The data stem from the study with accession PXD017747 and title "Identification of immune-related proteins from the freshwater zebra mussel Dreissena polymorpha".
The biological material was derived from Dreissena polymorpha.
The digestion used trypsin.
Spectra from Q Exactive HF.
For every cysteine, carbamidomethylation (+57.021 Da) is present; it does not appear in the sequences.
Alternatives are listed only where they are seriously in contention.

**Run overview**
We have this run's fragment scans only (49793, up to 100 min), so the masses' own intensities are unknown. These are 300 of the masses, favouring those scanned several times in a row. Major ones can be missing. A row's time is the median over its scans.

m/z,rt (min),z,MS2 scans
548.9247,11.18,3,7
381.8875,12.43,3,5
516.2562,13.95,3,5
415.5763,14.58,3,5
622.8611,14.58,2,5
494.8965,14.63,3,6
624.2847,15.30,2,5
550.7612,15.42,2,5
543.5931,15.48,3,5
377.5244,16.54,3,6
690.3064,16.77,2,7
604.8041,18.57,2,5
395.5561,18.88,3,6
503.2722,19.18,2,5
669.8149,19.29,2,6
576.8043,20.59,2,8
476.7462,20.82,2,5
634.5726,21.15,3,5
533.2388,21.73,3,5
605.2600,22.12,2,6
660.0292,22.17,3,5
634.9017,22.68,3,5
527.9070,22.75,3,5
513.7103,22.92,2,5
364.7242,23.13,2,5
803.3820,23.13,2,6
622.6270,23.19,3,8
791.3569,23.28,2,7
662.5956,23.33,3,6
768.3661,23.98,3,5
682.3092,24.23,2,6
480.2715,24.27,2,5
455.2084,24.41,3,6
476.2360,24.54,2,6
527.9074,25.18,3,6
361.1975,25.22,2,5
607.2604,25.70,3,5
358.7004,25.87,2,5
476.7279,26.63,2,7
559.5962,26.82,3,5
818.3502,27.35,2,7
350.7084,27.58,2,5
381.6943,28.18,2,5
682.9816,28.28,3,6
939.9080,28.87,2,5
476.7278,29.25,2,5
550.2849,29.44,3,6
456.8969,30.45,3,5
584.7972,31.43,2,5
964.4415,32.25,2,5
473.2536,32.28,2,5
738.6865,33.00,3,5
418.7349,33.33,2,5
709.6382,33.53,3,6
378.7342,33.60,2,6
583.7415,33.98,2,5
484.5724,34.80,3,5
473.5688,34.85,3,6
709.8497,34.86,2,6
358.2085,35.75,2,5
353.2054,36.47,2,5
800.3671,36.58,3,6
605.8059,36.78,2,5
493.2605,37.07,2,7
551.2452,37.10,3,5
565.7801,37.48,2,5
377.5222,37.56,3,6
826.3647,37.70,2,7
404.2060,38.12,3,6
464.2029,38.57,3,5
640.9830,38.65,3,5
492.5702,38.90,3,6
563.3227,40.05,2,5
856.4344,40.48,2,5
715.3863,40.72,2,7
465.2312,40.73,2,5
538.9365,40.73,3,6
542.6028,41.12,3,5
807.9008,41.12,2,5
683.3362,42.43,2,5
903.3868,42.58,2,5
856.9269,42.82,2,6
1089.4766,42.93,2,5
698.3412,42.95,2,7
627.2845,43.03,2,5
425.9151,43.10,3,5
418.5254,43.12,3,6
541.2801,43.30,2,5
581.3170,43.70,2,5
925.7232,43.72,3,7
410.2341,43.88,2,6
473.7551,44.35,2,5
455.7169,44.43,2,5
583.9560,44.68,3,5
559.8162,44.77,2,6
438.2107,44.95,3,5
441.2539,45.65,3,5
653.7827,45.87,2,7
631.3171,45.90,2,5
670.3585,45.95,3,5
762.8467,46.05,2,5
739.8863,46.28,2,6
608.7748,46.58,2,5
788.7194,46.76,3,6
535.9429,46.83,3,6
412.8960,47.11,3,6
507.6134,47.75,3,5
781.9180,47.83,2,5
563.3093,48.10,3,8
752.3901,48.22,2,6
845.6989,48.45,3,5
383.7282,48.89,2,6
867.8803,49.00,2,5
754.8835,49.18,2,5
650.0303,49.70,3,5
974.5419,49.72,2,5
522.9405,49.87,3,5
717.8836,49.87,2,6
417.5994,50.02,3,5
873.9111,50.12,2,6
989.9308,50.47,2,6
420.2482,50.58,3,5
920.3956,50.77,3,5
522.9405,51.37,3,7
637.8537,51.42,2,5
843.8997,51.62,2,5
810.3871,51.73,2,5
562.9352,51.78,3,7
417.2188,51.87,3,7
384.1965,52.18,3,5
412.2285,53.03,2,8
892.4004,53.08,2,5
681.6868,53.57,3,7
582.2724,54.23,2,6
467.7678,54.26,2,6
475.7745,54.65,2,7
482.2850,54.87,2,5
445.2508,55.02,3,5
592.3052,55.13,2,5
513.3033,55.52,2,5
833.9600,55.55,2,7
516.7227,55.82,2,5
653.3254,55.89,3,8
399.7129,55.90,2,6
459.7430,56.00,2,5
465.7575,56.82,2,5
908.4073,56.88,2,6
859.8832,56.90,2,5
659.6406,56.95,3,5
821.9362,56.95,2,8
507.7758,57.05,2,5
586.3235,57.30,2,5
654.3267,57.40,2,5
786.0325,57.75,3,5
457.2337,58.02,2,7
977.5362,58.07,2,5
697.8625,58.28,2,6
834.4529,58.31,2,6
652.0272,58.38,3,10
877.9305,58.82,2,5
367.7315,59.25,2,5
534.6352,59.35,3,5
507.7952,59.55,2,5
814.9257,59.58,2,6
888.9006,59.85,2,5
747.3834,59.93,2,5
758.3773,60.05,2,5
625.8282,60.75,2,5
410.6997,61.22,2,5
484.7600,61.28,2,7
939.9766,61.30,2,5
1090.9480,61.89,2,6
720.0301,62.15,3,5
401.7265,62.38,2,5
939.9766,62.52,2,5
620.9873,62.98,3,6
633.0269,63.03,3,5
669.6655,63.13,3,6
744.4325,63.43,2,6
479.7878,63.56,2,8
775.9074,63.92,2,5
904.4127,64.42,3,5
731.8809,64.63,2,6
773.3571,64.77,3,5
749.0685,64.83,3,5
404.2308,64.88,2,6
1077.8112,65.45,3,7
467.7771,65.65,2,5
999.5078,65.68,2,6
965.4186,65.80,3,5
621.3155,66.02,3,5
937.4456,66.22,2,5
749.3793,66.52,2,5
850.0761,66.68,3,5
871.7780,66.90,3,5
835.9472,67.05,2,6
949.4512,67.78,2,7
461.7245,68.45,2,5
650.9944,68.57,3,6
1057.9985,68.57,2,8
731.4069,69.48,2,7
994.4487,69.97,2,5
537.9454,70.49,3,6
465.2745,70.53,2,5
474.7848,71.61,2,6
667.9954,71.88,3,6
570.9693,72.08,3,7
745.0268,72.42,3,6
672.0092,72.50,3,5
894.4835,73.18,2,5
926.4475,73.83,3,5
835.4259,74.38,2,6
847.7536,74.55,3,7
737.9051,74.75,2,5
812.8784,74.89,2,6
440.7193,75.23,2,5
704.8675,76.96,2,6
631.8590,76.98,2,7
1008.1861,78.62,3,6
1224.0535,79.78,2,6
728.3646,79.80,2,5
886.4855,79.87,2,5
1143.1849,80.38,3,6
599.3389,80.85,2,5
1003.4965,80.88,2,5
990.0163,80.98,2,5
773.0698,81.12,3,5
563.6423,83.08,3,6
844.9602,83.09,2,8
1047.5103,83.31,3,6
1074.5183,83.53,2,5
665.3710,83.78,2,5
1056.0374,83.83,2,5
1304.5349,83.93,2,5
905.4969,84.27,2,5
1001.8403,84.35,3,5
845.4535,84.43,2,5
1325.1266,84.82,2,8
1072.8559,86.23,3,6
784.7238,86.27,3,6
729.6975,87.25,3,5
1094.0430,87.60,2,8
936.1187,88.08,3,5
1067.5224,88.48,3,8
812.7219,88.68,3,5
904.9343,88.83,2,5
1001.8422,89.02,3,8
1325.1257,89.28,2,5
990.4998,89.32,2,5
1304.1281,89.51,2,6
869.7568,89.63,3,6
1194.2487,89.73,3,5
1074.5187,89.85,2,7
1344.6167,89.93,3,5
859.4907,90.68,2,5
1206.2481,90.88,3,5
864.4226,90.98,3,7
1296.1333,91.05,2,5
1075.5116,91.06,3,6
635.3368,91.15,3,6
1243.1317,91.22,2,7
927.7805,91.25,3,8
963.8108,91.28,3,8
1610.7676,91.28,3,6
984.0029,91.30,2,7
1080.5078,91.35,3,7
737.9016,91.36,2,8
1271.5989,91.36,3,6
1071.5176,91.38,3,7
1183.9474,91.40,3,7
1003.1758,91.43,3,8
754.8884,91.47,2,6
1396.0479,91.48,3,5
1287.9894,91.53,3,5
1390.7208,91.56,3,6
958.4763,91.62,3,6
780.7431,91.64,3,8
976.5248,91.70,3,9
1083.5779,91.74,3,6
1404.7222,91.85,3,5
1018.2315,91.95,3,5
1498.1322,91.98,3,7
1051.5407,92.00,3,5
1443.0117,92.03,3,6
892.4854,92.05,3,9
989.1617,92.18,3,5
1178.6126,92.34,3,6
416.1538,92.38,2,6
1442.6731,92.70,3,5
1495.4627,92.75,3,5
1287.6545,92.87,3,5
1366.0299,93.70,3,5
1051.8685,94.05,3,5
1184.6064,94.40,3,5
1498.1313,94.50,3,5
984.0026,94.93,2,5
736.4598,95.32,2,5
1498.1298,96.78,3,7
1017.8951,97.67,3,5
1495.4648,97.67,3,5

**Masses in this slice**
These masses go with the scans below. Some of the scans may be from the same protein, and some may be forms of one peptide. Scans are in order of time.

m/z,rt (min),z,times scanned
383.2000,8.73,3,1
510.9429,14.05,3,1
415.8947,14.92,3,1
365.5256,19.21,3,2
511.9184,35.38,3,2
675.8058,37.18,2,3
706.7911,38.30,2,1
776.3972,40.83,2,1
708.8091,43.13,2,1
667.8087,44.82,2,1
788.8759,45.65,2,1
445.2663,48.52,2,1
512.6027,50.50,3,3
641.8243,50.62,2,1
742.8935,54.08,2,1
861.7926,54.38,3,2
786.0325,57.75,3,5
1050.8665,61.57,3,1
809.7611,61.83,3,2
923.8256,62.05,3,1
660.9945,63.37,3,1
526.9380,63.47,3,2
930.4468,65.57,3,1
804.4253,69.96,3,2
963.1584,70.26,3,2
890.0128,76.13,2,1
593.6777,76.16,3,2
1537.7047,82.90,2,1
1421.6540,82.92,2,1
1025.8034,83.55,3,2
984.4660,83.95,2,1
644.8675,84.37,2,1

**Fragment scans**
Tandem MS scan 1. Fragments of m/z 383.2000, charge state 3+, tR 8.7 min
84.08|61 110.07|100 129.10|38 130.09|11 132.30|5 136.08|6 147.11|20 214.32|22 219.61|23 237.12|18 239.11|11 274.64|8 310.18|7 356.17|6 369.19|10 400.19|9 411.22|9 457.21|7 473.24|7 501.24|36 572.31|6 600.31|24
Ions assigned:
84.08: immonium K-NH3
110.07: immonium H
129.10: y1-H2O
130.09: y1-NH3
136.08: immonium Y
147.11: y1
239.11: HT internal
274.64: y4 2+
310.18: y2
369.19: b6 2+
400.19: b3
411.22: y3
473.24: a4
501.24: b4
572.31: a5
600.31: b5
Plausible peptides:
  ERNTVHTYK - 99%

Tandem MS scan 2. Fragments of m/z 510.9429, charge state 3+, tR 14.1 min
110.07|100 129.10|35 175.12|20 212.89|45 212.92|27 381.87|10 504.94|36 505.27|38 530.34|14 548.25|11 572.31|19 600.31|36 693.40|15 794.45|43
Compared with scan 1, this peptide measures about 383.23 Da heavier. Shared peaks include scan 1's b5. Shifted by that mass: scan 1's y1 to 530.34 (y4 here), y2 to 693.40 (y5 here), y3 to 794.45 (y6 here).
Ions assigned:
110.07: immonium H
175.12: y1
504.94: precursor-H2O 3+
505.27: precursor-NH3 3+
530.34: y4
572.31: a5
600.31: b5
693.40: y5
794.45: y6
Plausible peptides:
  ERNTVHTYKNLR - 90%

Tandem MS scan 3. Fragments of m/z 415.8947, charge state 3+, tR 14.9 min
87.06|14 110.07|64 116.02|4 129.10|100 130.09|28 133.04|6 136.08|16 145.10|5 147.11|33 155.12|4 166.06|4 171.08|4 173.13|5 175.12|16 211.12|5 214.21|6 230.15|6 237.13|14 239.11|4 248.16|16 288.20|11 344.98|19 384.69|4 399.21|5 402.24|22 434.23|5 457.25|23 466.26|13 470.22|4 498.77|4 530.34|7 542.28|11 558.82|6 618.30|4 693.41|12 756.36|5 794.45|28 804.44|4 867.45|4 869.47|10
Against scan 2, the neutral mass is about 285.14 Da lighter. Shared peaks include that scan's y1, y4, y5 and y6.
Ions assigned:
87.06: a1
110.07: immonium H
136.08: immonium Y
175.12: y1
211.12: HT-CO internal
237.13: VH internal
239.11: HT internal
288.20: y2
402.24: y3
457.25: y7-H2O 2+
466.26: y7 2+
530.34: y4
693.41: y5
794.45: y6
Plausible peptides:
  NTVHTYKNLR - 99%

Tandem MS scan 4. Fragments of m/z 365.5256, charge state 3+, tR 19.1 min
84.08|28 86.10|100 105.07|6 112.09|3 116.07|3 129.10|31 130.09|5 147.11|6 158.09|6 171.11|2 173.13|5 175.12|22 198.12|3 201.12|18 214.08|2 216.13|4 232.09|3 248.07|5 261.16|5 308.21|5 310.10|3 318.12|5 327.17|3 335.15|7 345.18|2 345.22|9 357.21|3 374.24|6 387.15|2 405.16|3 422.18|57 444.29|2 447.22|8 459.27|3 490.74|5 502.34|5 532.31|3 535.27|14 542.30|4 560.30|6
Ions assigned:
84.08: immonium K-NH3
86.10: immonium L/I
112.09: immonium R-NH3
158.09: y1-NH3
173.13: SL-CO internal
175.12: y1
198.12: b2-H2O
201.12: SL internal
214.08: SGS-H2O internal
216.13: b2
232.09: SGS internal
248.07: SC internal
318.12: y2-NH3
335.15: y2
345.18: SGSL internal
405.16: y3-NH3
422.18: y3
447.22: b5
532.31: a6
535.27: y4
542.30: b6-H2O
560.30: b6
Plausible peptides:
  SKSGSLISCR - 98%

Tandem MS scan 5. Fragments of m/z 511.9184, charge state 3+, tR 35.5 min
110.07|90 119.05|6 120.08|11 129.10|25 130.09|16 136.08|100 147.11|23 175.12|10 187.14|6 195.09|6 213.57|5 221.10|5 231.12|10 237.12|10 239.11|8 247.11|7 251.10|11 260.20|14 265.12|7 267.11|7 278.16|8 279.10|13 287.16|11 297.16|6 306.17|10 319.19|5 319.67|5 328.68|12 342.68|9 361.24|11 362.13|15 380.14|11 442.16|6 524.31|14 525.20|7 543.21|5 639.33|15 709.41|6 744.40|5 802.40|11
Ions assigned:
110.07: immonium H
129.10: y1-H2O
130.09: y1-NH3
136.08: immonium Y
147.11: y1
221.10: HT-H2O internal
237.12: TY-CO internal
239.11: HT internal
247.11: TY-H2O internal
251.10: YD-CO internal
260.20: y2
265.12: TY internal
279.10: YD internal
319.19: b3-H2O
361.24: y3
362.13: DYT-H2O internal
380.14: DYT internal
442.16: YDY internal
524.31: y4
543.21: YDYT internal
639.33: y5
802.40: y6
Plausible peptides:
  AKHTYMYDYTIK - 99%

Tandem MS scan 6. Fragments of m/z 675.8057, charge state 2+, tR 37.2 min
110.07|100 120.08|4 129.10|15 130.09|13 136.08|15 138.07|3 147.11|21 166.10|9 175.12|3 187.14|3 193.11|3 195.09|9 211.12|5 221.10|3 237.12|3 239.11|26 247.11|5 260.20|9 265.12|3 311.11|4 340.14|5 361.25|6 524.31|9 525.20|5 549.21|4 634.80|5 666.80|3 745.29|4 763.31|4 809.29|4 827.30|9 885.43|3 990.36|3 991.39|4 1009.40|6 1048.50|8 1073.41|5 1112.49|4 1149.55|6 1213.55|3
Against scan 5, this peptide measures about 183.14 Da lighter. Shared peaks include that scan's y1, y2, y3 and y4.
Ions assigned:
110.07: immonium H
129.10: y1-H2O
130.09: y1-NH3
136.08: immonium Y
147.11: y1
211.12: a2
221.10: b2-H2O
237.12: TY-CO internal
239.11: b2
247.11: TY-H2O internal
260.20: y2
265.12: TY internal
311.11: YM(+15.99) internal
361.25: y3
524.31: y4
549.21: b4
666.80: precursor-H2O 2+
763.31: b6-CH4SO
809.29: b6-H2O
827.30: b6
885.43: y7-CH4SO
990.36: b7
1048.50: y8-CH4SO
1112.49: y8
1149.55: y9-CH4SO
1213.55: y9
Plausible peptides:
  HTYM(+15.99)YDYTIK - 99%

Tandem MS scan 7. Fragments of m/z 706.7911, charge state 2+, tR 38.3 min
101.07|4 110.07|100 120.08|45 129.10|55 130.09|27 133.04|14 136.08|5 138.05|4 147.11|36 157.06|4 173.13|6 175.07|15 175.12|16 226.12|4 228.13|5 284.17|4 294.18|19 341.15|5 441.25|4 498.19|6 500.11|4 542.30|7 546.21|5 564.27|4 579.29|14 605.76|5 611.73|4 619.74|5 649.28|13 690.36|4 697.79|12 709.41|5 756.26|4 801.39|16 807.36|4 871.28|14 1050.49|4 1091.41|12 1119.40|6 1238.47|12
Ions assigned:
101.07: immonium Q
120.08: immonium F
129.10: y1-H2O
130.09: y1-NH3
133.04: immonium C(cam)
147.11: y1
175.07: a2
294.18: y2
441.25: y3
500.11: b4
542.30: y4
605.76: y9 2+
649.28: y10 2+
697.79: precursor-H2O 2+
756.26: b6
871.28: b7
1050.49: y8
1091.41: a9
1119.40: b9
Plausible peptides:
  DSCDKQDTFFK plus a sodium ion in place of a proton (+21.982 Da), site not determined - 90%

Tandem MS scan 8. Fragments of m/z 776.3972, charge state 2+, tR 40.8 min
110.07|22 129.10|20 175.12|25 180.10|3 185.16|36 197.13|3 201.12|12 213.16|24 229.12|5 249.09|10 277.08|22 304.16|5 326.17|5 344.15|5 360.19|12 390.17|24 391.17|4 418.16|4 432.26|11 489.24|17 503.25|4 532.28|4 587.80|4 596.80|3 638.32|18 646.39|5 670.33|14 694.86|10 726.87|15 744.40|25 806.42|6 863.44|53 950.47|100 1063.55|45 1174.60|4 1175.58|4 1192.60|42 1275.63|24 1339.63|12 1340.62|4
Ions assigned:
175.12: y1
185.16: a2
201.12: LS internal
213.16: b2
249.09: M(+15.99)E-CO internal
277.08: M(+15.99)E internal
304.16: y2
360.19: b3
390.17: LM(+15.99)E internal
432.26: y3
489.24: b4
503.25: LM(+15.99)EL internal
532.28: y9 2+
587.80: y10-H2O 2+
596.80: y10 2+
638.32: y11-CH4SO 2+
646.39: y5
670.33: y11 2+
694.86: y12-CH4SO 2+
726.87: y12 2+
744.40: precursor-CH4SO 2+
806.42: y6
863.44: y7
950.47: y8
1063.55: y9
1174.60: y10-H2O
1175.58: y10-NH3
1192.60: y10
1275.63: y11-CH4SO
1339.63: y11
Plausible peptides:
  VLM(+15.99)ELSGCTLKER - 99%

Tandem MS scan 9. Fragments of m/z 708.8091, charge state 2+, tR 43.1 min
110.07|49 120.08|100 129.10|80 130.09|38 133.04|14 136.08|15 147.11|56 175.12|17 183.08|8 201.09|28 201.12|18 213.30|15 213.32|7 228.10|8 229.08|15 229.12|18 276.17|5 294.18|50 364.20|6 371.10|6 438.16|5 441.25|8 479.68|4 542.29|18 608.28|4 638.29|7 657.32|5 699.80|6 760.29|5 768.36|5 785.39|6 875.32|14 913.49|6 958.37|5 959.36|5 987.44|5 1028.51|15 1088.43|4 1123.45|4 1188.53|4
Relative to scan 7, this peptide measures about 4.04 Da heavier. Recurring here: that scan's y1, y2, y3 and y4. Shifted by that mass: scan 7's b6 to 760.29, b7 to 875.32, b9 to 1123.45.
Ions assigned:
120.08: immonium F
129.10: y1-H2O
130.09: y1-NH3
133.04: immonium C(cam)
147.11: y1
201.09: a2
229.08: b2
276.17: y2-H2O
294.18: y2
371.10: b3-H2O
438.16: b7 2+
441.25: y3
479.68: b8-H2O 2+
542.29: y4
638.29: y10 2+
657.32: y5
699.80: precursor-H2O 2+
760.29: b6
768.36: y6-NH3
785.39: y6
875.32: b7
913.49: y7
958.37: b8-H2O
959.36: b8-H2O 13C
1028.51: y8
1123.45: b9
1188.53: y9
Plausible peptides:
  (+26.02)-DSCDKQDTFFK - 90%

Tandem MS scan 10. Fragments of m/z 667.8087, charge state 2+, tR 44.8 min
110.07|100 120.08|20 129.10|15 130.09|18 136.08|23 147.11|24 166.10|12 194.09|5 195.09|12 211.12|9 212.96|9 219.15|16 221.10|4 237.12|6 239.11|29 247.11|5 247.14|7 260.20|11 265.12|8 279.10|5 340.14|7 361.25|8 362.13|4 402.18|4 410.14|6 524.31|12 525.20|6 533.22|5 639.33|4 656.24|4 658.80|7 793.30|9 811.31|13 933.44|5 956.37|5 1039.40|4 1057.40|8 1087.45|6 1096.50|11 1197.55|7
Against scan 6, this peptide measures about 15.99 Da lighter. The peaks in common include scan 6's b2, y1, y2, y3 and y4. Shifted by that mass: scan 6's b4 to 533.22, b6 to 811.31, y8 to 1096.50, y9 to 1197.55.
Ions assigned:
110.07: immonium H
129.10: y1-H2O
130.09: y1-NH3
136.08: immonium Y
147.11: y1
211.12: a2
221.10: b2-H2O
237.12: TY-CO internal
239.11: b2
247.11: TY-H2O internal
260.20: y2
265.12: TY internal
279.10: YD internal
361.25: y3
402.18: b3
410.14: MYD internal
524.31: y4
533.22: b4
639.33: y5
658.80: precursor-H2O 2+
793.30: b6-H2O
811.31: b6
933.44: y7
956.37: b7-H2O
1096.50: y8
1197.55: y9
Plausible peptides:
  HTYMYDYTIK - 99%

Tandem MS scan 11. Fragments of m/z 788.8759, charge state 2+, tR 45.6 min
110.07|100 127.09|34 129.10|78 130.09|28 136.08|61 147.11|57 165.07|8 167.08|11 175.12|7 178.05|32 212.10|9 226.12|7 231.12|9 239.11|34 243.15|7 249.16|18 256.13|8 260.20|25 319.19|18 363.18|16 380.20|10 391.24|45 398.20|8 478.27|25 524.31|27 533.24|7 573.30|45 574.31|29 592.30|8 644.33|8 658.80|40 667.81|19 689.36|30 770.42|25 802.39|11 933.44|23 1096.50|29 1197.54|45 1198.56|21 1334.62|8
Compared with scan 5, this peptide measures about 43.00 Da heavier. Recurring here: scan 5's y1, y2, y4 and y6.
Ions assigned:
110.07: immonium H
129.10: y1-H2O
130.09: y1-NH3
136.08: immonium Y
147.11: y1
226.12: b2-NH3
239.11: HT internal
243.15: b2
260.20: y2
363.18: b3-NH3
380.20: b3
524.31: y4
658.80: y10-H2O 2+
667.81: y10 2+
802.39: y6
933.44: y7
1096.50: y8
1197.54: y9
1334.62: y10
Plausible peptides:
  AK(+43.01)HTYMYDYTIK - 70%
  (+43.01)-AKHTYMYDYTIK - 15%
  something else - 15%
Positional isomers that this scan does not fully resolve.

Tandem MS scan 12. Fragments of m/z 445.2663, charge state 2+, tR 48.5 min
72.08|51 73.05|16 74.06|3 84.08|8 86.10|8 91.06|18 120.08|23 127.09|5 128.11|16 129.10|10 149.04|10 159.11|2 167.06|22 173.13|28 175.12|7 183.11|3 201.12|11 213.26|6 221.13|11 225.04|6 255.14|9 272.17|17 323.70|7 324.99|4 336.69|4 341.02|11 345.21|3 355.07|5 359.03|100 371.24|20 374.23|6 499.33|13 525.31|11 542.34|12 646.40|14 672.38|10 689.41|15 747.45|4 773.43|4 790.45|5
Ions assigned:
72.08: immonium V
74.06: immonium T
120.08: immonium F
173.13: a2
175.12: y1
183.11: b2-H2O
201.12: b2
255.14: y2-NH3
272.17: y2
336.69: y5-NH3 2+
345.21: y5 2+
371.24: y3
525.31: y4-NH3
542.34: y4
672.38: y5-NH3
689.41: y5
773.43: y6-NH3
790.45: y6
Plausible peptides:
  VTFK(+43.01)VPR - 90%

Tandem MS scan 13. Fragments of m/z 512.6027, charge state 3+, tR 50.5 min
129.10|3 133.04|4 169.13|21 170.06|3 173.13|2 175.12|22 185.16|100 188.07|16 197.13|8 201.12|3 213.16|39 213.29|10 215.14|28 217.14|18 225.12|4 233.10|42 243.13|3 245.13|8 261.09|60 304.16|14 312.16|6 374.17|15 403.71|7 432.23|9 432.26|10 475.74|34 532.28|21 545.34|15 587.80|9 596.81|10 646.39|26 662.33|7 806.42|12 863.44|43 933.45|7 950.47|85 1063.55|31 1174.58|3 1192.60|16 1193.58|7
Relative to scan 8, this peptide measures about 15.99 Da lighter. The peaks in common include scan 8's y5, y6, y7, y8, y9, y9 2+, y10 and y10 2+. Moved by the same mass, divided by the ion's charge: scan 8's y11 2+ to 662.33.
Ions assigned:
133.04: immonium C(cam)
173.13: LS-CO internal
175.12: y1
185.16: a2
197.13: TL-H2O internal
201.12: LS internal
213.16: b2
215.14: TL internal
217.14: LM-CO internal
225.12: EL-H2O internal
233.10: ME-CO internal
243.13: EL internal
245.13: LM internal
261.09: ME internal
304.16: y2
374.17: LME internal
403.71: y6 2+
432.23: y7 2+
432.26: y3
475.74: y8 2+
532.28: y9 2+
545.34: y4
587.80: y10-H2O 2+
596.81: y10 2+
646.39: y5
662.33: y11 2+
806.42: y6
863.44: y7
933.45: y8-NH3
950.47: y8
1063.55: y9
1174.58: y10-H2O
1192.60: y10
Plausible peptides:
  VLMELSGCTLKER - 99%

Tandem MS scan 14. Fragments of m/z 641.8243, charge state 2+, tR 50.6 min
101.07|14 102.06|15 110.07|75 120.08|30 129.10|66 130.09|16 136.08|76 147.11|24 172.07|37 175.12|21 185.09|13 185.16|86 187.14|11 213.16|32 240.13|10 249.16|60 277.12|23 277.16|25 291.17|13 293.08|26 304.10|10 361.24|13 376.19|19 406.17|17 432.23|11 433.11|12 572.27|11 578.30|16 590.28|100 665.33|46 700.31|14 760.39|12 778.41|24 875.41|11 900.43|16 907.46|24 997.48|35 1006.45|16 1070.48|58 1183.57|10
Ions assigned:
102.06: immonium E
129.10: y1-H2O
130.09: y1-NH3
147.11: y1
185.16: a2
213.16: b2
361.24: y3
376.19: b3
406.17: LM(+31.99)E internal
578.30: y5
665.33: y6
778.41: y7
907.46: y8
1070.48: y9
1183.57: y10
Plausible peptides:
  VLM(+31.99)ELSGCTLK - 90%

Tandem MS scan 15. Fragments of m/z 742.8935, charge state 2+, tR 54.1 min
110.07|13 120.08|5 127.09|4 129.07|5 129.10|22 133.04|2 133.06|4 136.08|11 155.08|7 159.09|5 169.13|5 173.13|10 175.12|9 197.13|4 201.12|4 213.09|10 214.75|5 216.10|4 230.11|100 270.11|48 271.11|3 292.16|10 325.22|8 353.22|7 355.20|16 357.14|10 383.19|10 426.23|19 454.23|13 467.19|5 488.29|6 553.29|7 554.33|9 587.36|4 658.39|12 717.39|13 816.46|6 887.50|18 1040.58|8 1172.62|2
Ions assigned:
127.09: PG-CO internal
129.07: b2
133.06: y1
136.08: immonium Y
155.08: PG internal
169.13: PV-CO internal
197.13: PV internal
213.09: y2-NH3
216.10: b3
230.11: y2
270.11: PGD internal
292.16: YK internal
325.22: KPV internal
357.14: SPGD internal
383.19: PGDI internal
426.23: y4
454.23: PGDIA internal
467.19: b6-H2O
488.29: VYKP internal
554.33: y5
717.39: y6
816.46: y7
887.50: y8
1172.62: y11
Plausible peptides:
  GASPGDIAVYKPVPN - 99%

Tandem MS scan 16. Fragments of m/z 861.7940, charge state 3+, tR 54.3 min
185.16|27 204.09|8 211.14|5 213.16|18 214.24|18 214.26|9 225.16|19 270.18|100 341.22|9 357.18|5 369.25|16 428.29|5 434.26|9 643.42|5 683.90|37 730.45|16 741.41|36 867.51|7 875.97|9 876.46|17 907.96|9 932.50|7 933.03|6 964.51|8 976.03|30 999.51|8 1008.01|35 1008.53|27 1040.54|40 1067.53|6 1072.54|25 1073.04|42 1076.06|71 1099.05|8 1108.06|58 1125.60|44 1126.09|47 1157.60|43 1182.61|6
Ions assigned:
185.16: VI-CO internal
213.16: VI internal
270.18: b3
341.22: LNI internal
369.25: b4
434.26: y7 2+
643.42: y5
683.90: y11 2+
730.45: y6
741.41: y12 2+
867.51: y7
907.96: y15 2+
932.50: y16-CH4SO 2+
964.51: y16 2+
999.51: y17-NH3 2+
1008.01: y17 2+
1040.54: y18-CH4SO 2+
1072.54: y18 2+
1073.04: y18 2+ 13C
1076.06: y19-CH4SO 2+
1099.05: y19-H2O 2+
1108.06: y19 2+
1157.60: y20 2+
Plausible peptides:
  GVIVAESIM(+15.99)ADDRETLHSLNIKR - 99%

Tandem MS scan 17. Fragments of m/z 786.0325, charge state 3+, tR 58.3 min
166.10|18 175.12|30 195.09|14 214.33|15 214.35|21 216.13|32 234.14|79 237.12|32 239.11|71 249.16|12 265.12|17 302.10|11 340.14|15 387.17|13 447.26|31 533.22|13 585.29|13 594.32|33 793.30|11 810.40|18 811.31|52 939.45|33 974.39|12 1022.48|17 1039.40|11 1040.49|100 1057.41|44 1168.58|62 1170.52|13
Relative to scan 10, the neutral mass is about 1021.47 Da heavier. Shared peaks include scan 10's b2, b4 and b6. Moved by the same mass: that scan's y1 to 1168.58 (y11 here).
Ions assigned:
216.13: y2-H2O
234.14: y2
237.12: TY-CO internal
239.11: b2
265.12: TY internal
447.26: y5
533.22: b4
594.32: y6
793.30: b6-H2O
810.40: y8
811.31: b6
939.45: y9
1022.48: y10-H2O
1040.49: y10
1057.41: b8-H2O
1168.58: y11
Plausible peptides:
  HTYMYDYTIKTESEFGGVSK - 99%

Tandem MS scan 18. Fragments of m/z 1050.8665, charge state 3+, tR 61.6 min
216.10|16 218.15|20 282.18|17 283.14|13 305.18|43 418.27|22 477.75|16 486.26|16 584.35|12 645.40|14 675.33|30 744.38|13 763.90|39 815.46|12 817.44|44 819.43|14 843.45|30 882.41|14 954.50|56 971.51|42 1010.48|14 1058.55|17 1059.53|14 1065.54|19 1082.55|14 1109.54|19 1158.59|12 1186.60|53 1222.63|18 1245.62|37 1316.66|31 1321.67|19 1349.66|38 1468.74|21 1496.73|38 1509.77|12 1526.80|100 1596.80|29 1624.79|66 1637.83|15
Ions assigned:
216.10: QS internal
218.15: y2
282.18: PLA internal
305.18: y3
418.27: y4
477.75: y9 2+
486.26: b8 2+
584.35: b5
675.33: b11 2+
744.38: b6
763.90: y14 2+
815.46: a7
817.44: y8
843.45: b7
954.50: y9
971.51: b8
1058.55: b9
1065.54: y10-NH3
1082.55: y10
1186.60: b10
1245.62: y11
1316.66: y12
1321.67: a11
1349.66: b11
1468.74: a12
1496.73: b12
1509.77: y14-NH3
1526.80: y14
1596.80: a13
1624.79: b13
1637.83: y15-NH3
Plausible peptides:
  LNRVTCVQSQYFQPLAYQHGDQVLSAK - 99%

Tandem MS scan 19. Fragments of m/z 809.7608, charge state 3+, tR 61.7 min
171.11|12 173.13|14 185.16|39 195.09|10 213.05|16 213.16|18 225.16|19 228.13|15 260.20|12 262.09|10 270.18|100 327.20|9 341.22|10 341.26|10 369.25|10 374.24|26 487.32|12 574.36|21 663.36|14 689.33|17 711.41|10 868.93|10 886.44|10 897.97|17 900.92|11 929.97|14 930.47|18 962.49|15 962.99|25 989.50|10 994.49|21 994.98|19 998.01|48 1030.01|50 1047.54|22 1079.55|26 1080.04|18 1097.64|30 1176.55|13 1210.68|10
Relative to scan 16, this peptide measures about 156.10 Da lighter. Shared peaks include scan 16's b3 and b4. Moved by the same mass, divided by the ion's charge: scan 16's y5 to 487.32 (y4 here), y6 to 574.36 (y5 here), y7 to 711.41 (y6 here), y12 2+ to 663.36 (y11 2+ here), y16 2+ to 886.44 (y15 2+ here).
Ions assigned:
171.11: VA internal
185.16: VI-CO internal
213.16: VI internal
228.13: LN internal
260.20: y2
270.18: b3
341.22: LNI internal
341.26: a4
369.25: b4
374.24: y3
487.32: y4
574.36: y5
663.36: y11 2+
711.41: y6
886.44: y15 2+
897.97: y16-CH4SO 2+
929.97: y16 2+
930.47: y16 2+ 13C
962.49: y17-CH4SO 2+
962.99: y17-CH4SO 2+ 13C
994.49: y17 2+
998.01: y18-CH4SO 2+
1030.01: y18 2+
1047.54: y19-CH4SO 2+
1079.55: y19 2+
1210.68: y10
Plausible peptides:
  GVIVAESIM(+15.99)ADDRETLHSLNIK - 98%

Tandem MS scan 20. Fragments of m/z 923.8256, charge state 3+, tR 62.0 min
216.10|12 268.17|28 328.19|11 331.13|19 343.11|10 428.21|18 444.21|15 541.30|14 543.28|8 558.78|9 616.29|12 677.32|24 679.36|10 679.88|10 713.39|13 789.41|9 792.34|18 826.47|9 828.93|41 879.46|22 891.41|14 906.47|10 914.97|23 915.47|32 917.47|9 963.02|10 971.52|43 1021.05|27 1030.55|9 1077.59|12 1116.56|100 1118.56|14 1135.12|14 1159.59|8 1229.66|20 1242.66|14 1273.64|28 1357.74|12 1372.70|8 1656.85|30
Ions assigned:
216.10: SQ internal
268.17: b3-H2O
328.19: DLV internal
331.13: SQD internal
428.21: PSDK internal
444.21: ISQD internal
541.30: PSDKL internal
558.78: y10 2+
616.29: b6
677.32: y6
679.36: y12 2+
792.34: y7
828.93: y15 2+
879.46: y16 2+
891.41: y8
906.47: y17-NH3 2+
914.97: y17 2+
915.47: y17 2+ 13C
963.02: y18-NH3 2+
971.52: y18 2+
1021.05: y19 2+
1077.59: y20 2+
1116.56: y10
1135.12: y21 2+
1229.66: y11
1242.66: y23 2+
1357.74: y12
1656.85: y15
Plausible peptides:
  ATISQDLVLATPSDKLPKVDESTQGR - 99%
Likely interfering peptide: LFNTVNEIQNENTALK (2+, m/z 924.48): y7 789.41, y8 917.47, y9 1030.55, y10 1159.59, y11 1273.64, y12 1372.70

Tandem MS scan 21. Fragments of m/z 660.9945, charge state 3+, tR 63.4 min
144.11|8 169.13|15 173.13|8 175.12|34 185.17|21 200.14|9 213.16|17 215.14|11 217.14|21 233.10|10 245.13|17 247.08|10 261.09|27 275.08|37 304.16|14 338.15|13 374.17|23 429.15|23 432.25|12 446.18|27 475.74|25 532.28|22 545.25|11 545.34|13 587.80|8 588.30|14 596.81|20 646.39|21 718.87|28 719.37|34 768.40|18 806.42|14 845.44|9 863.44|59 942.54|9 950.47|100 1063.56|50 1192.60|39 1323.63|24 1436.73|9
Relative to scan 13, the neutral mass is about 445.18 Da heavier. The peaks in common include that scan's y6, y7, y8, y8 2+, y9, y9 2+, y10 and y10 2+.
Ions assigned:
175.12: y1
185.17: VL-CO internal
213.16: VL internal
215.14: TL internal
217.14: LM-CO internal
233.10: ME-CO internal
245.13: LM internal
247.08: a2
261.09: ME internal
275.08: b2
304.16: y2
374.17: LME internal
429.15: b3-NH3
432.25: y3
446.18: b3
475.74: y8 2+
532.28: y9 2+
545.25: b4
545.34: y4
587.80: y10-H2O 2+
588.30: y10-NH3 2+
596.81: y10 2+
646.39: y5
718.87: y12 2+
719.37: y12 2+ 13C
768.40: y13 2+
806.42: y6
845.44: y7-H2O
863.44: y7
950.47: y8
1063.56: y9
1192.60: y10
1323.63: y11
1436.73: y12
Plausible peptides:
  NCK(+43.01)VLMELSGCTLKER - 90%

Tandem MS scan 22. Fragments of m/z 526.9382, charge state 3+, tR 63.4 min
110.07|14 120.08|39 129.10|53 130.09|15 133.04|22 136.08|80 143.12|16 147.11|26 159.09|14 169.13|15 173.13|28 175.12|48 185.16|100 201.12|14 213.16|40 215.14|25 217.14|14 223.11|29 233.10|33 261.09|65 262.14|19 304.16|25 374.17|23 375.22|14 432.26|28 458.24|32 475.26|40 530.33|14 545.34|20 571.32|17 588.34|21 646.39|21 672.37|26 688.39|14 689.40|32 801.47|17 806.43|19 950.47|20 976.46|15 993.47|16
Compared with scan 13, this peptide measures about 43.01 Da heavier. The peaks in common include scan 13's b2, y1 and y2. Moved by the same mass: that scan's y3 to 475.26, y4 to 588.34, y5 to 689.40, y8 to 993.47.
Ions assigned:
133.04: immonium C(cam)
175.12: y1
185.16: a2
213.16: b2
304.16: y2
374.17: LME internal
458.24: y3-NH3
475.26: y3
571.32: y4-NH3
588.34: y4
672.37: y5-NH3
689.40: y5
976.46: y8-NH3
993.47: y8
Plausible peptides:
  VLMELSGCTLK(+43.01)ER - 90%

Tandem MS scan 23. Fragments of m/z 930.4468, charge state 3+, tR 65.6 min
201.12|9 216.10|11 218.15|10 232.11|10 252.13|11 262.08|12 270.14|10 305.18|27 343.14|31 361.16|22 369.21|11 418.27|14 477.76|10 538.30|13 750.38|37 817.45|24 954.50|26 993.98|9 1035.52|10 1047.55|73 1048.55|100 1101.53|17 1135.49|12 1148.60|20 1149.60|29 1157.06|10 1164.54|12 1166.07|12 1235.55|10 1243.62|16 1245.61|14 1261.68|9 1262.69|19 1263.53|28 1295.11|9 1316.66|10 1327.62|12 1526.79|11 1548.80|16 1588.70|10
Ions assigned: no ion series assigned
Plausible peptides: not identified

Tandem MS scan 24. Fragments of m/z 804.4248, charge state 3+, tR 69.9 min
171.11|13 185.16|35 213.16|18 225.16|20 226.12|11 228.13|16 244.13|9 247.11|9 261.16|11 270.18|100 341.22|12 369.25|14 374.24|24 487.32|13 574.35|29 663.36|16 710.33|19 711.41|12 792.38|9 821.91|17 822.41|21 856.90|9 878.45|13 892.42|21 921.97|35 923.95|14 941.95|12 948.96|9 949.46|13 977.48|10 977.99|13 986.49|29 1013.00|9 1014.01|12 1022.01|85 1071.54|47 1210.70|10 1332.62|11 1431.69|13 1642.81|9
Against scan 19, this peptide measures about 16.01 Da lighter. Recurring here: scan 19's b3, b4, y3, y4, y5, y6, y10 and y11 2+. Shifted by that mass, divided by the ion's charge: that scan's y15 2+ to 878.45, y16 2+ to 921.97, y17 2+ to 986.49, y18 2+ to 1022.01, y19 2+ to 1071.54.
Ions assigned:
171.11: VA internal
185.16: VI-CO internal
213.16: VI internal
228.13: LN internal
270.18: b3
341.22: LNI internal
369.25: b4
374.24: y3
487.32: y4
574.35: y5
663.36: y11 2+
711.41: y6
821.91: y14 2+
822.41: y14 2+ 13C
878.45: y15 2+
921.97: y16 2+
977.48: y17-H2O 2+
977.99: y17-NH3 2+
986.49: y17 2+
1013.00: y18-H2O 2+
1022.01: y18 2+
1071.54: y19 2+
1210.70: y10
1642.81: y14
Plausible peptides:
  GVIVAESIMADDRETLHSLNIK - 95%

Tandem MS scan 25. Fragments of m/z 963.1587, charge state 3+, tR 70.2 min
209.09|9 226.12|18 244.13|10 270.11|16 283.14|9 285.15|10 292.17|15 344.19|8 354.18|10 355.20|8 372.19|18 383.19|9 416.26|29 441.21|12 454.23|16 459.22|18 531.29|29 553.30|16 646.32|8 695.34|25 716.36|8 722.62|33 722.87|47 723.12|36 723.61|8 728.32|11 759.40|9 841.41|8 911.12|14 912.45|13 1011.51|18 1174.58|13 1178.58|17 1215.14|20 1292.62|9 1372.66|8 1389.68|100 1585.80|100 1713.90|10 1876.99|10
Ions assigned:
226.12: b2-H2O
244.13: b2
270.11: PGD internal
283.14: b3-H2O
292.17: YK internal
344.19: a4
354.18: b4-H2O
372.19: b4
383.19: PGDI internal
416.26: y3
441.21: b5-H2O
454.23: PGDIA internal
459.22: b5
531.29: y4
553.30: PGDIAV internal
646.32: y5
695.34: y12 2+
728.32: b8
759.40: y6
841.41: b9
912.45: b10
1011.51: b11
1174.58: b12
1178.58: y10
1215.14: y22 2+
1292.62: y11
1372.66: y12-NH3
1389.68: y12
1585.80: y14
1713.90: y15
Plausible peptides:
  DKGASPGDIAVYKPVPNSQGFLDDLQR - 99%

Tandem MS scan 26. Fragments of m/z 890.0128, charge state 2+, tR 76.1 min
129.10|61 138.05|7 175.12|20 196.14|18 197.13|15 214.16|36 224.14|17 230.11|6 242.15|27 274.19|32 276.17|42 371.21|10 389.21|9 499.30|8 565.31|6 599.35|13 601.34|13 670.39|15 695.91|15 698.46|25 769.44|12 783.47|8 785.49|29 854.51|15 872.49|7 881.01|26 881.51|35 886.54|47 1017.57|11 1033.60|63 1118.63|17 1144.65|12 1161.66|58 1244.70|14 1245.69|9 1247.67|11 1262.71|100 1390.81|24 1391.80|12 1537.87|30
Ions assigned:
175.12: y1
214.16: a2
224.14: b2-H2O
230.11: TQ internal
242.15: b2
276.17: FK internal
371.21: b3-H2O
499.30: b4-H2O
601.34: b5-NH3
695.91: y12 2+
698.46: y6
769.44: y13 2+
785.49: y7
881.01: precursor-H2O 2+
881.51: precursor-NH3 2+
886.54: y8
1033.60: y9
1144.65: y10-NH3
1161.66: y10
1244.70: y11-H2O
1245.69: y11-NH3
1262.71: y11
1390.81: y12
1537.87: y13
Plausible peptides:
  QIFKTQFTSPLSLIR - 99%

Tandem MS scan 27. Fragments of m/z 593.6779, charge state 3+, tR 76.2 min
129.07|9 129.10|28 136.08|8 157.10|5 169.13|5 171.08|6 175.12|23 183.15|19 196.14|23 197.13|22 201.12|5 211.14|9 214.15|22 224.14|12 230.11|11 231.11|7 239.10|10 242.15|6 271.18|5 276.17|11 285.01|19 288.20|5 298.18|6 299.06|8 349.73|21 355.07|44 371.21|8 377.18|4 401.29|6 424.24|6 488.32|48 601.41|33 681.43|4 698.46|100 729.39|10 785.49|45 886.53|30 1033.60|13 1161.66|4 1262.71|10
The same neutral mass as scan 26, at another charge and at about the same time. The peaks in common include that scan's b2, y1, y6, y7, y8, y9, y10 and y11.
Ions assigned:
175.12: y1
183.15: PL-CO internal
201.12: LS internal
211.14: PL internal
214.15: a2
224.14: b2-H2O
230.11: TQ internal
242.15: b2
271.18: y2-NH3
276.17: FK internal
288.20: y2
298.18: SPL internal
349.73: y6 2+
371.21: b3-H2O
377.18: TQF internal
401.29: y3
488.32: y4
601.41: y5
681.43: y6-NH3
698.46: y6
729.39: b6-NH3
785.49: y7
886.53: y8
1033.60: y9
1161.66: y10
1262.71: y11
Plausible peptides:
  QIFKTQFTSPLSLIR - 99%

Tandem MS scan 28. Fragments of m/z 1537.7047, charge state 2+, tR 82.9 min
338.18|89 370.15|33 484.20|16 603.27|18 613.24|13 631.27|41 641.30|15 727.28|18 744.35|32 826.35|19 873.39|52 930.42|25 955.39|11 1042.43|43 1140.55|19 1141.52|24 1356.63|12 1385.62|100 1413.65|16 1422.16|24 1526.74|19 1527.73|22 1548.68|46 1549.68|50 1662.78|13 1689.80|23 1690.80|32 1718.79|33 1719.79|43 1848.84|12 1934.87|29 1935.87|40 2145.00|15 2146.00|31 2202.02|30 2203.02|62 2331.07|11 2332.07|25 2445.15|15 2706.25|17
Ions assigned:
338.18: y2
370.15: b3
484.20: b5
603.27: a6
613.24: y4
631.27: b6
727.28: y5
744.35: b7
826.35: y6
873.39: b8
930.42: b9
955.39: y7
1042.43: y8
1140.55: b11
1356.63: b13
1385.62: y11
1413.65: b14
1526.74: b15
1527.73: b15 13C
1548.68: y12
1549.68: y12 13C
1689.80: b16
1690.80: b16 13C
1718.79: y14
1719.79: y14 13C
1934.87: y16
1935.87: y16 13C
2145.00: y18
2146.00: y18 13C
2202.02: y19
2203.02: y19 13C
2331.07: y20
2332.07: y20 13C
2445.15: b23-NH3
Plausible peptides:
  TMHGGFLEGPISEGIYPFVSEVNCDYR - 99%

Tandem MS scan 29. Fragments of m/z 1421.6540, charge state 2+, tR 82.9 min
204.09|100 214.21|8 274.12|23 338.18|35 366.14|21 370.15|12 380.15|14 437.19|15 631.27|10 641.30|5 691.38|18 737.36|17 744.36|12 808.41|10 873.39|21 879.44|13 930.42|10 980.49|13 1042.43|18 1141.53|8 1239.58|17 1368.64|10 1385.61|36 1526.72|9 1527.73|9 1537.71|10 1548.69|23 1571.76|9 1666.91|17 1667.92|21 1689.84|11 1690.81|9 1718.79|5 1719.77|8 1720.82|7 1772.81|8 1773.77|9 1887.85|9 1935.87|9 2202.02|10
Against scan 28, this peptide measures about 232.10 Da lighter. Shared peaks include scan 28's y2, y8, y11, y12, y14 and y19. Shifted by that mass: that scan's b8 to 641.30 (b6 here).
Ions assigned:
338.18: y2
641.30: b6
1042.43: y8
1385.61: y11
1548.69: y12
1718.79: y14
2202.02: y19
Plausible peptides:
  HGGFLEGPISEGIYPFVSEVNCDYR - 90%

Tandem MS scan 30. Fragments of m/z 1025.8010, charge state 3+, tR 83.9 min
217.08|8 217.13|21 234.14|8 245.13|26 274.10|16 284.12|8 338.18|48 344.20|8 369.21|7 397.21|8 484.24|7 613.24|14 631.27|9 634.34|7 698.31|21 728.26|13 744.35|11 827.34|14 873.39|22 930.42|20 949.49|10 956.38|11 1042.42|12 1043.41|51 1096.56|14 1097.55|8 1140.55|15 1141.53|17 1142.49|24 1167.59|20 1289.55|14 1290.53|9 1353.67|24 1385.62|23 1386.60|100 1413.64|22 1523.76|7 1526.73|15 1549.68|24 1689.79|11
Compared with scan 28, this peptide measures about 0.99 Da heavier. Recurring here: scan 28's b8, b9, b11, b14, b15, b16, y2 and y4. Moved by the same mass: scan 28's y5 to 728.26, y6 to 827.34, y7 to 956.38, y8 to 1043.41, y11 to 1386.60.
Ions assigned:
217.08: SE internal
217.13: PF-CO internal
245.13: PF internal
274.10: SEG internal
284.12: EGP internal
338.18: y2
344.20: PFV internal
397.21: LEGP internal
484.24: PISEG internal
613.24: y4
631.27: b6
728.26: y5
744.35: b7
827.34: y6
873.39: b8
930.42: b9
956.38: y7
1043.41: y8
1140.55: b11
1142.49: y9
1289.55: y10
1386.60: y11
1413.64: b14
1526.73: b15
1549.68: y12
1689.79: b16
Plausible peptides:
  TMHGGFLEGPISEGIYPFVSEVN(+0.98)CDYR - 99%

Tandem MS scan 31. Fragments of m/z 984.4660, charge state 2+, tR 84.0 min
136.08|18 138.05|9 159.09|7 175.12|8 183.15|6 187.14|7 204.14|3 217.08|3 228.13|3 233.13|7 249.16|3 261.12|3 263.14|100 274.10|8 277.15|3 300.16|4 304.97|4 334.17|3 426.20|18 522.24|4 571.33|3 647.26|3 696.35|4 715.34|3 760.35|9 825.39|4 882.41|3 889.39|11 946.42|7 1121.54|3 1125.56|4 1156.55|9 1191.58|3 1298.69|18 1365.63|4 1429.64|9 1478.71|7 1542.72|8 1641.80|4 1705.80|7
Ions assigned:
136.08: immonium Y
217.08: SE internal
233.13: YP-CO internal
249.16: IY-CO internal
261.12: YP internal
263.14: y2
274.10: SEG internal
277.15: IY internal
300.16: LEG internal
334.17: GIY internal
426.20: y3
522.24: b10 2+
647.26: b6
696.35: b7-CH4SO
715.34: b14 2+
760.35: b7
825.39: b8-CH4SO
882.41: b9-CH4SO
889.39: b8
946.42: b9
1156.55: b11
1429.64: b14
1542.72: b15
1641.80: b16-CH4SO
1705.80: b16
Plausible peptides:
  TM(+15.99)HGGFLEGPISEGIYPF - 95%

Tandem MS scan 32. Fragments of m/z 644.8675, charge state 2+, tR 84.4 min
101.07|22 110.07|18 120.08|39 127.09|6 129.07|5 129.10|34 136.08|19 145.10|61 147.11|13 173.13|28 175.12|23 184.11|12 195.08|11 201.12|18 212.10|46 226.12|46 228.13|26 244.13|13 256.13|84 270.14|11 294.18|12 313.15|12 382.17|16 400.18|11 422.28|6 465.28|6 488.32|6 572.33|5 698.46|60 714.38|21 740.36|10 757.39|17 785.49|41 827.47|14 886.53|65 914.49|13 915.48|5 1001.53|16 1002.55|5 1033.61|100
Relative to scan 26, the neutral mass is about 490.29 Da lighter. Shared peaks include that scan's y1, y6, y7, y8 and y9.
Ions assigned:
101.07: immonium Q
120.08: immonium F
173.13: LS-CO internal
175.12: y1
201.12: LS internal
228.13: a2
256.13: b2
488.32: y4
572.33: y10-H2O 2+
698.46: y6
785.49: y7
886.53: y8
1001.53: b9
1033.61: y9
Plausible peptides:
  (+26.02)-TQFTSPLSLIR - 75%
  something else - 25%

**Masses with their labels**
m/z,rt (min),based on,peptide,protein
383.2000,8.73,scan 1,ERNTVHTYK,Vitellogenin domain-containing protein (A0A9D4BFA6)
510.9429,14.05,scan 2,ERNTVHTYKNLR,Vitellogenin domain-containing protein (A0A9D4BFA6)
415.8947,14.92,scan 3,NTVHTYKNLR,Vitellogenin domain-containing protein (A0A9D4BFA6)
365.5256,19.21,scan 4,SKSGSLISCR,Vitellogenin domain-containing protein (A0A9D4BFA6)
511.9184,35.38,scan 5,AKHTYMYDYTIK,Vitellogenin domain-containing protein (A0A9D4BFA6)
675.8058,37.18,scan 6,HTYM(+15.99)YDYTIK,Vitellogenin domain-containing protein (A0A9D4BFA6)
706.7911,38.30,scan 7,DSCDKQDTFFK with a sodium ion in place of a proton (+21.982 Da) (unlocalised),Vitellogenin domain-containing protein (A0A9D4BFA6)
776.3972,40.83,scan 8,VLM(+15.99)ELSGCTLKER,Vitellogenin domain-containing protein (A0A9D4BFA6)
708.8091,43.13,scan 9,(+26.02)-DSCDKQDTFFK,Vitellogenin domain-containing protein (A0A9D4BFA6)
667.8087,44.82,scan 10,HTYMYDYTIK,Vitellogenin domain-containing protein (A0A9D4BFA6)
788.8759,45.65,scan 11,AK(+43.01)HTYMYDYTIK (site uncertain),Vitellogenin domain-containing protein (A0A9D4BFA6)
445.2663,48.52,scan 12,VTFK(+43.01)VPR,Vitellogenin domain-containing protein (A0A9D4BFA6)
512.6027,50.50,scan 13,VLMELSGCTLKER,Vitellogenin domain-containing protein (A0A9D4BFA6)
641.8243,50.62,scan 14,VLM(+31.99)ELSGCTLK,Vitellogenin domain-containing protein (A0A9D4BFA6)
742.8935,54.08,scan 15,GASPGDIAVYKPVPN,Vitellogenin domain-containing protein (A0A9D4BFA6)
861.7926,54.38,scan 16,GVIVAESIM(+15.99)ADDRETLHSLNIKR,Vitellogenin domain-containing protein (A0A9D4BFA6)
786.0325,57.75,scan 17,HTYMYDYTIKTESEFGGVSK,Vitellogenin domain-containing protein (A0A9D4BFA6)
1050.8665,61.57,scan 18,LNRVTCVQSQYFQPLAYQHGDQVLSAK,Vitellogenin domain-containing protein (A0A9D4BFA6)
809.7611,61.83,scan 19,GVIVAESIM(+15.99)ADDRETLHSLNIK,Vitellogenin domain-containing protein (A0A9D4BFA6)
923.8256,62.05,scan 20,ATISQDLVLATPSDKLPKVDESTQGR,Vitellogenin domain-containing protein (A0A9D4BFA6)
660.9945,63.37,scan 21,NCK(+43.01)VLMELSGCTLKER,Vitellogenin domain-containing protein (A0A9D4BFA6)
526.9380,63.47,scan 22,VLMELSGCTLK(+43.01)ER,Vitellogenin domain-containing protein (A0A9D4BFA6)
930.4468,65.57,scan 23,unknown,-
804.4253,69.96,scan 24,GVIVAESIMADDRETLHSLNIK,Vitellogenin domain-containing protein (A0A9D4BFA6)
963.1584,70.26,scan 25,DKGASPGDIAVYKPVPNSQGFLDDLQR,Vitellogenin domain-containing protein (A0A9D4BFA6)
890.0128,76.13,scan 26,QIFKTQFTSPLSLIR,Vitellogenin domain-containing protein (A0A9D4BFA6)
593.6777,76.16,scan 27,QIFKTQFTSPLSLIR,Vitellogenin domain-containing protein (A0A9D4BFA6)
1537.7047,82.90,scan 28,TMHGGFLEGPISEGIYPFVSEVNCDYR,Vitellogenin domain-containing protein (A0A9D4BFA6)
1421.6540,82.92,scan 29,HGGFLEGPISEGIYPFVSEVNCDYR,Vitellogenin domain-containing protein (A0A9D4BFA6)
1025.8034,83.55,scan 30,TMHGGFLEGPISEGIYPFVSEVN(+0.98)CDYR,Vitellogenin domain-containing protein (A0A9D4BFA6)
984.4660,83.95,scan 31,TM(+15.99)HGGFLEGPISEGIYPF,Vitellogenin domain-containing protein (A0A9D4BFA6)
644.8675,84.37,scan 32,(+26.02)-TQFTSPLSLIR (uncertain),"Vitellogenin domain-containing protein (A0A9D4BFA6), if the peptide is right"

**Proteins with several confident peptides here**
- Scans 1, 2, 3, 4, 5, 6, 7, 8, 9, 10, 11, 12, 13, 14, 15, 16, 17, 18, 19, 20, 21, 22, 24, 25, 26, 27, 28, 29, 30 and 31: 22 peptides of Vitellogenin domain-containing protein (DPMN_192633, A0A9D4BFA6). These scans cover residues 36-128, 138-160, 199-210, 216-257 and 264-316 of its 1555 residues. Scan 32 may belong here too.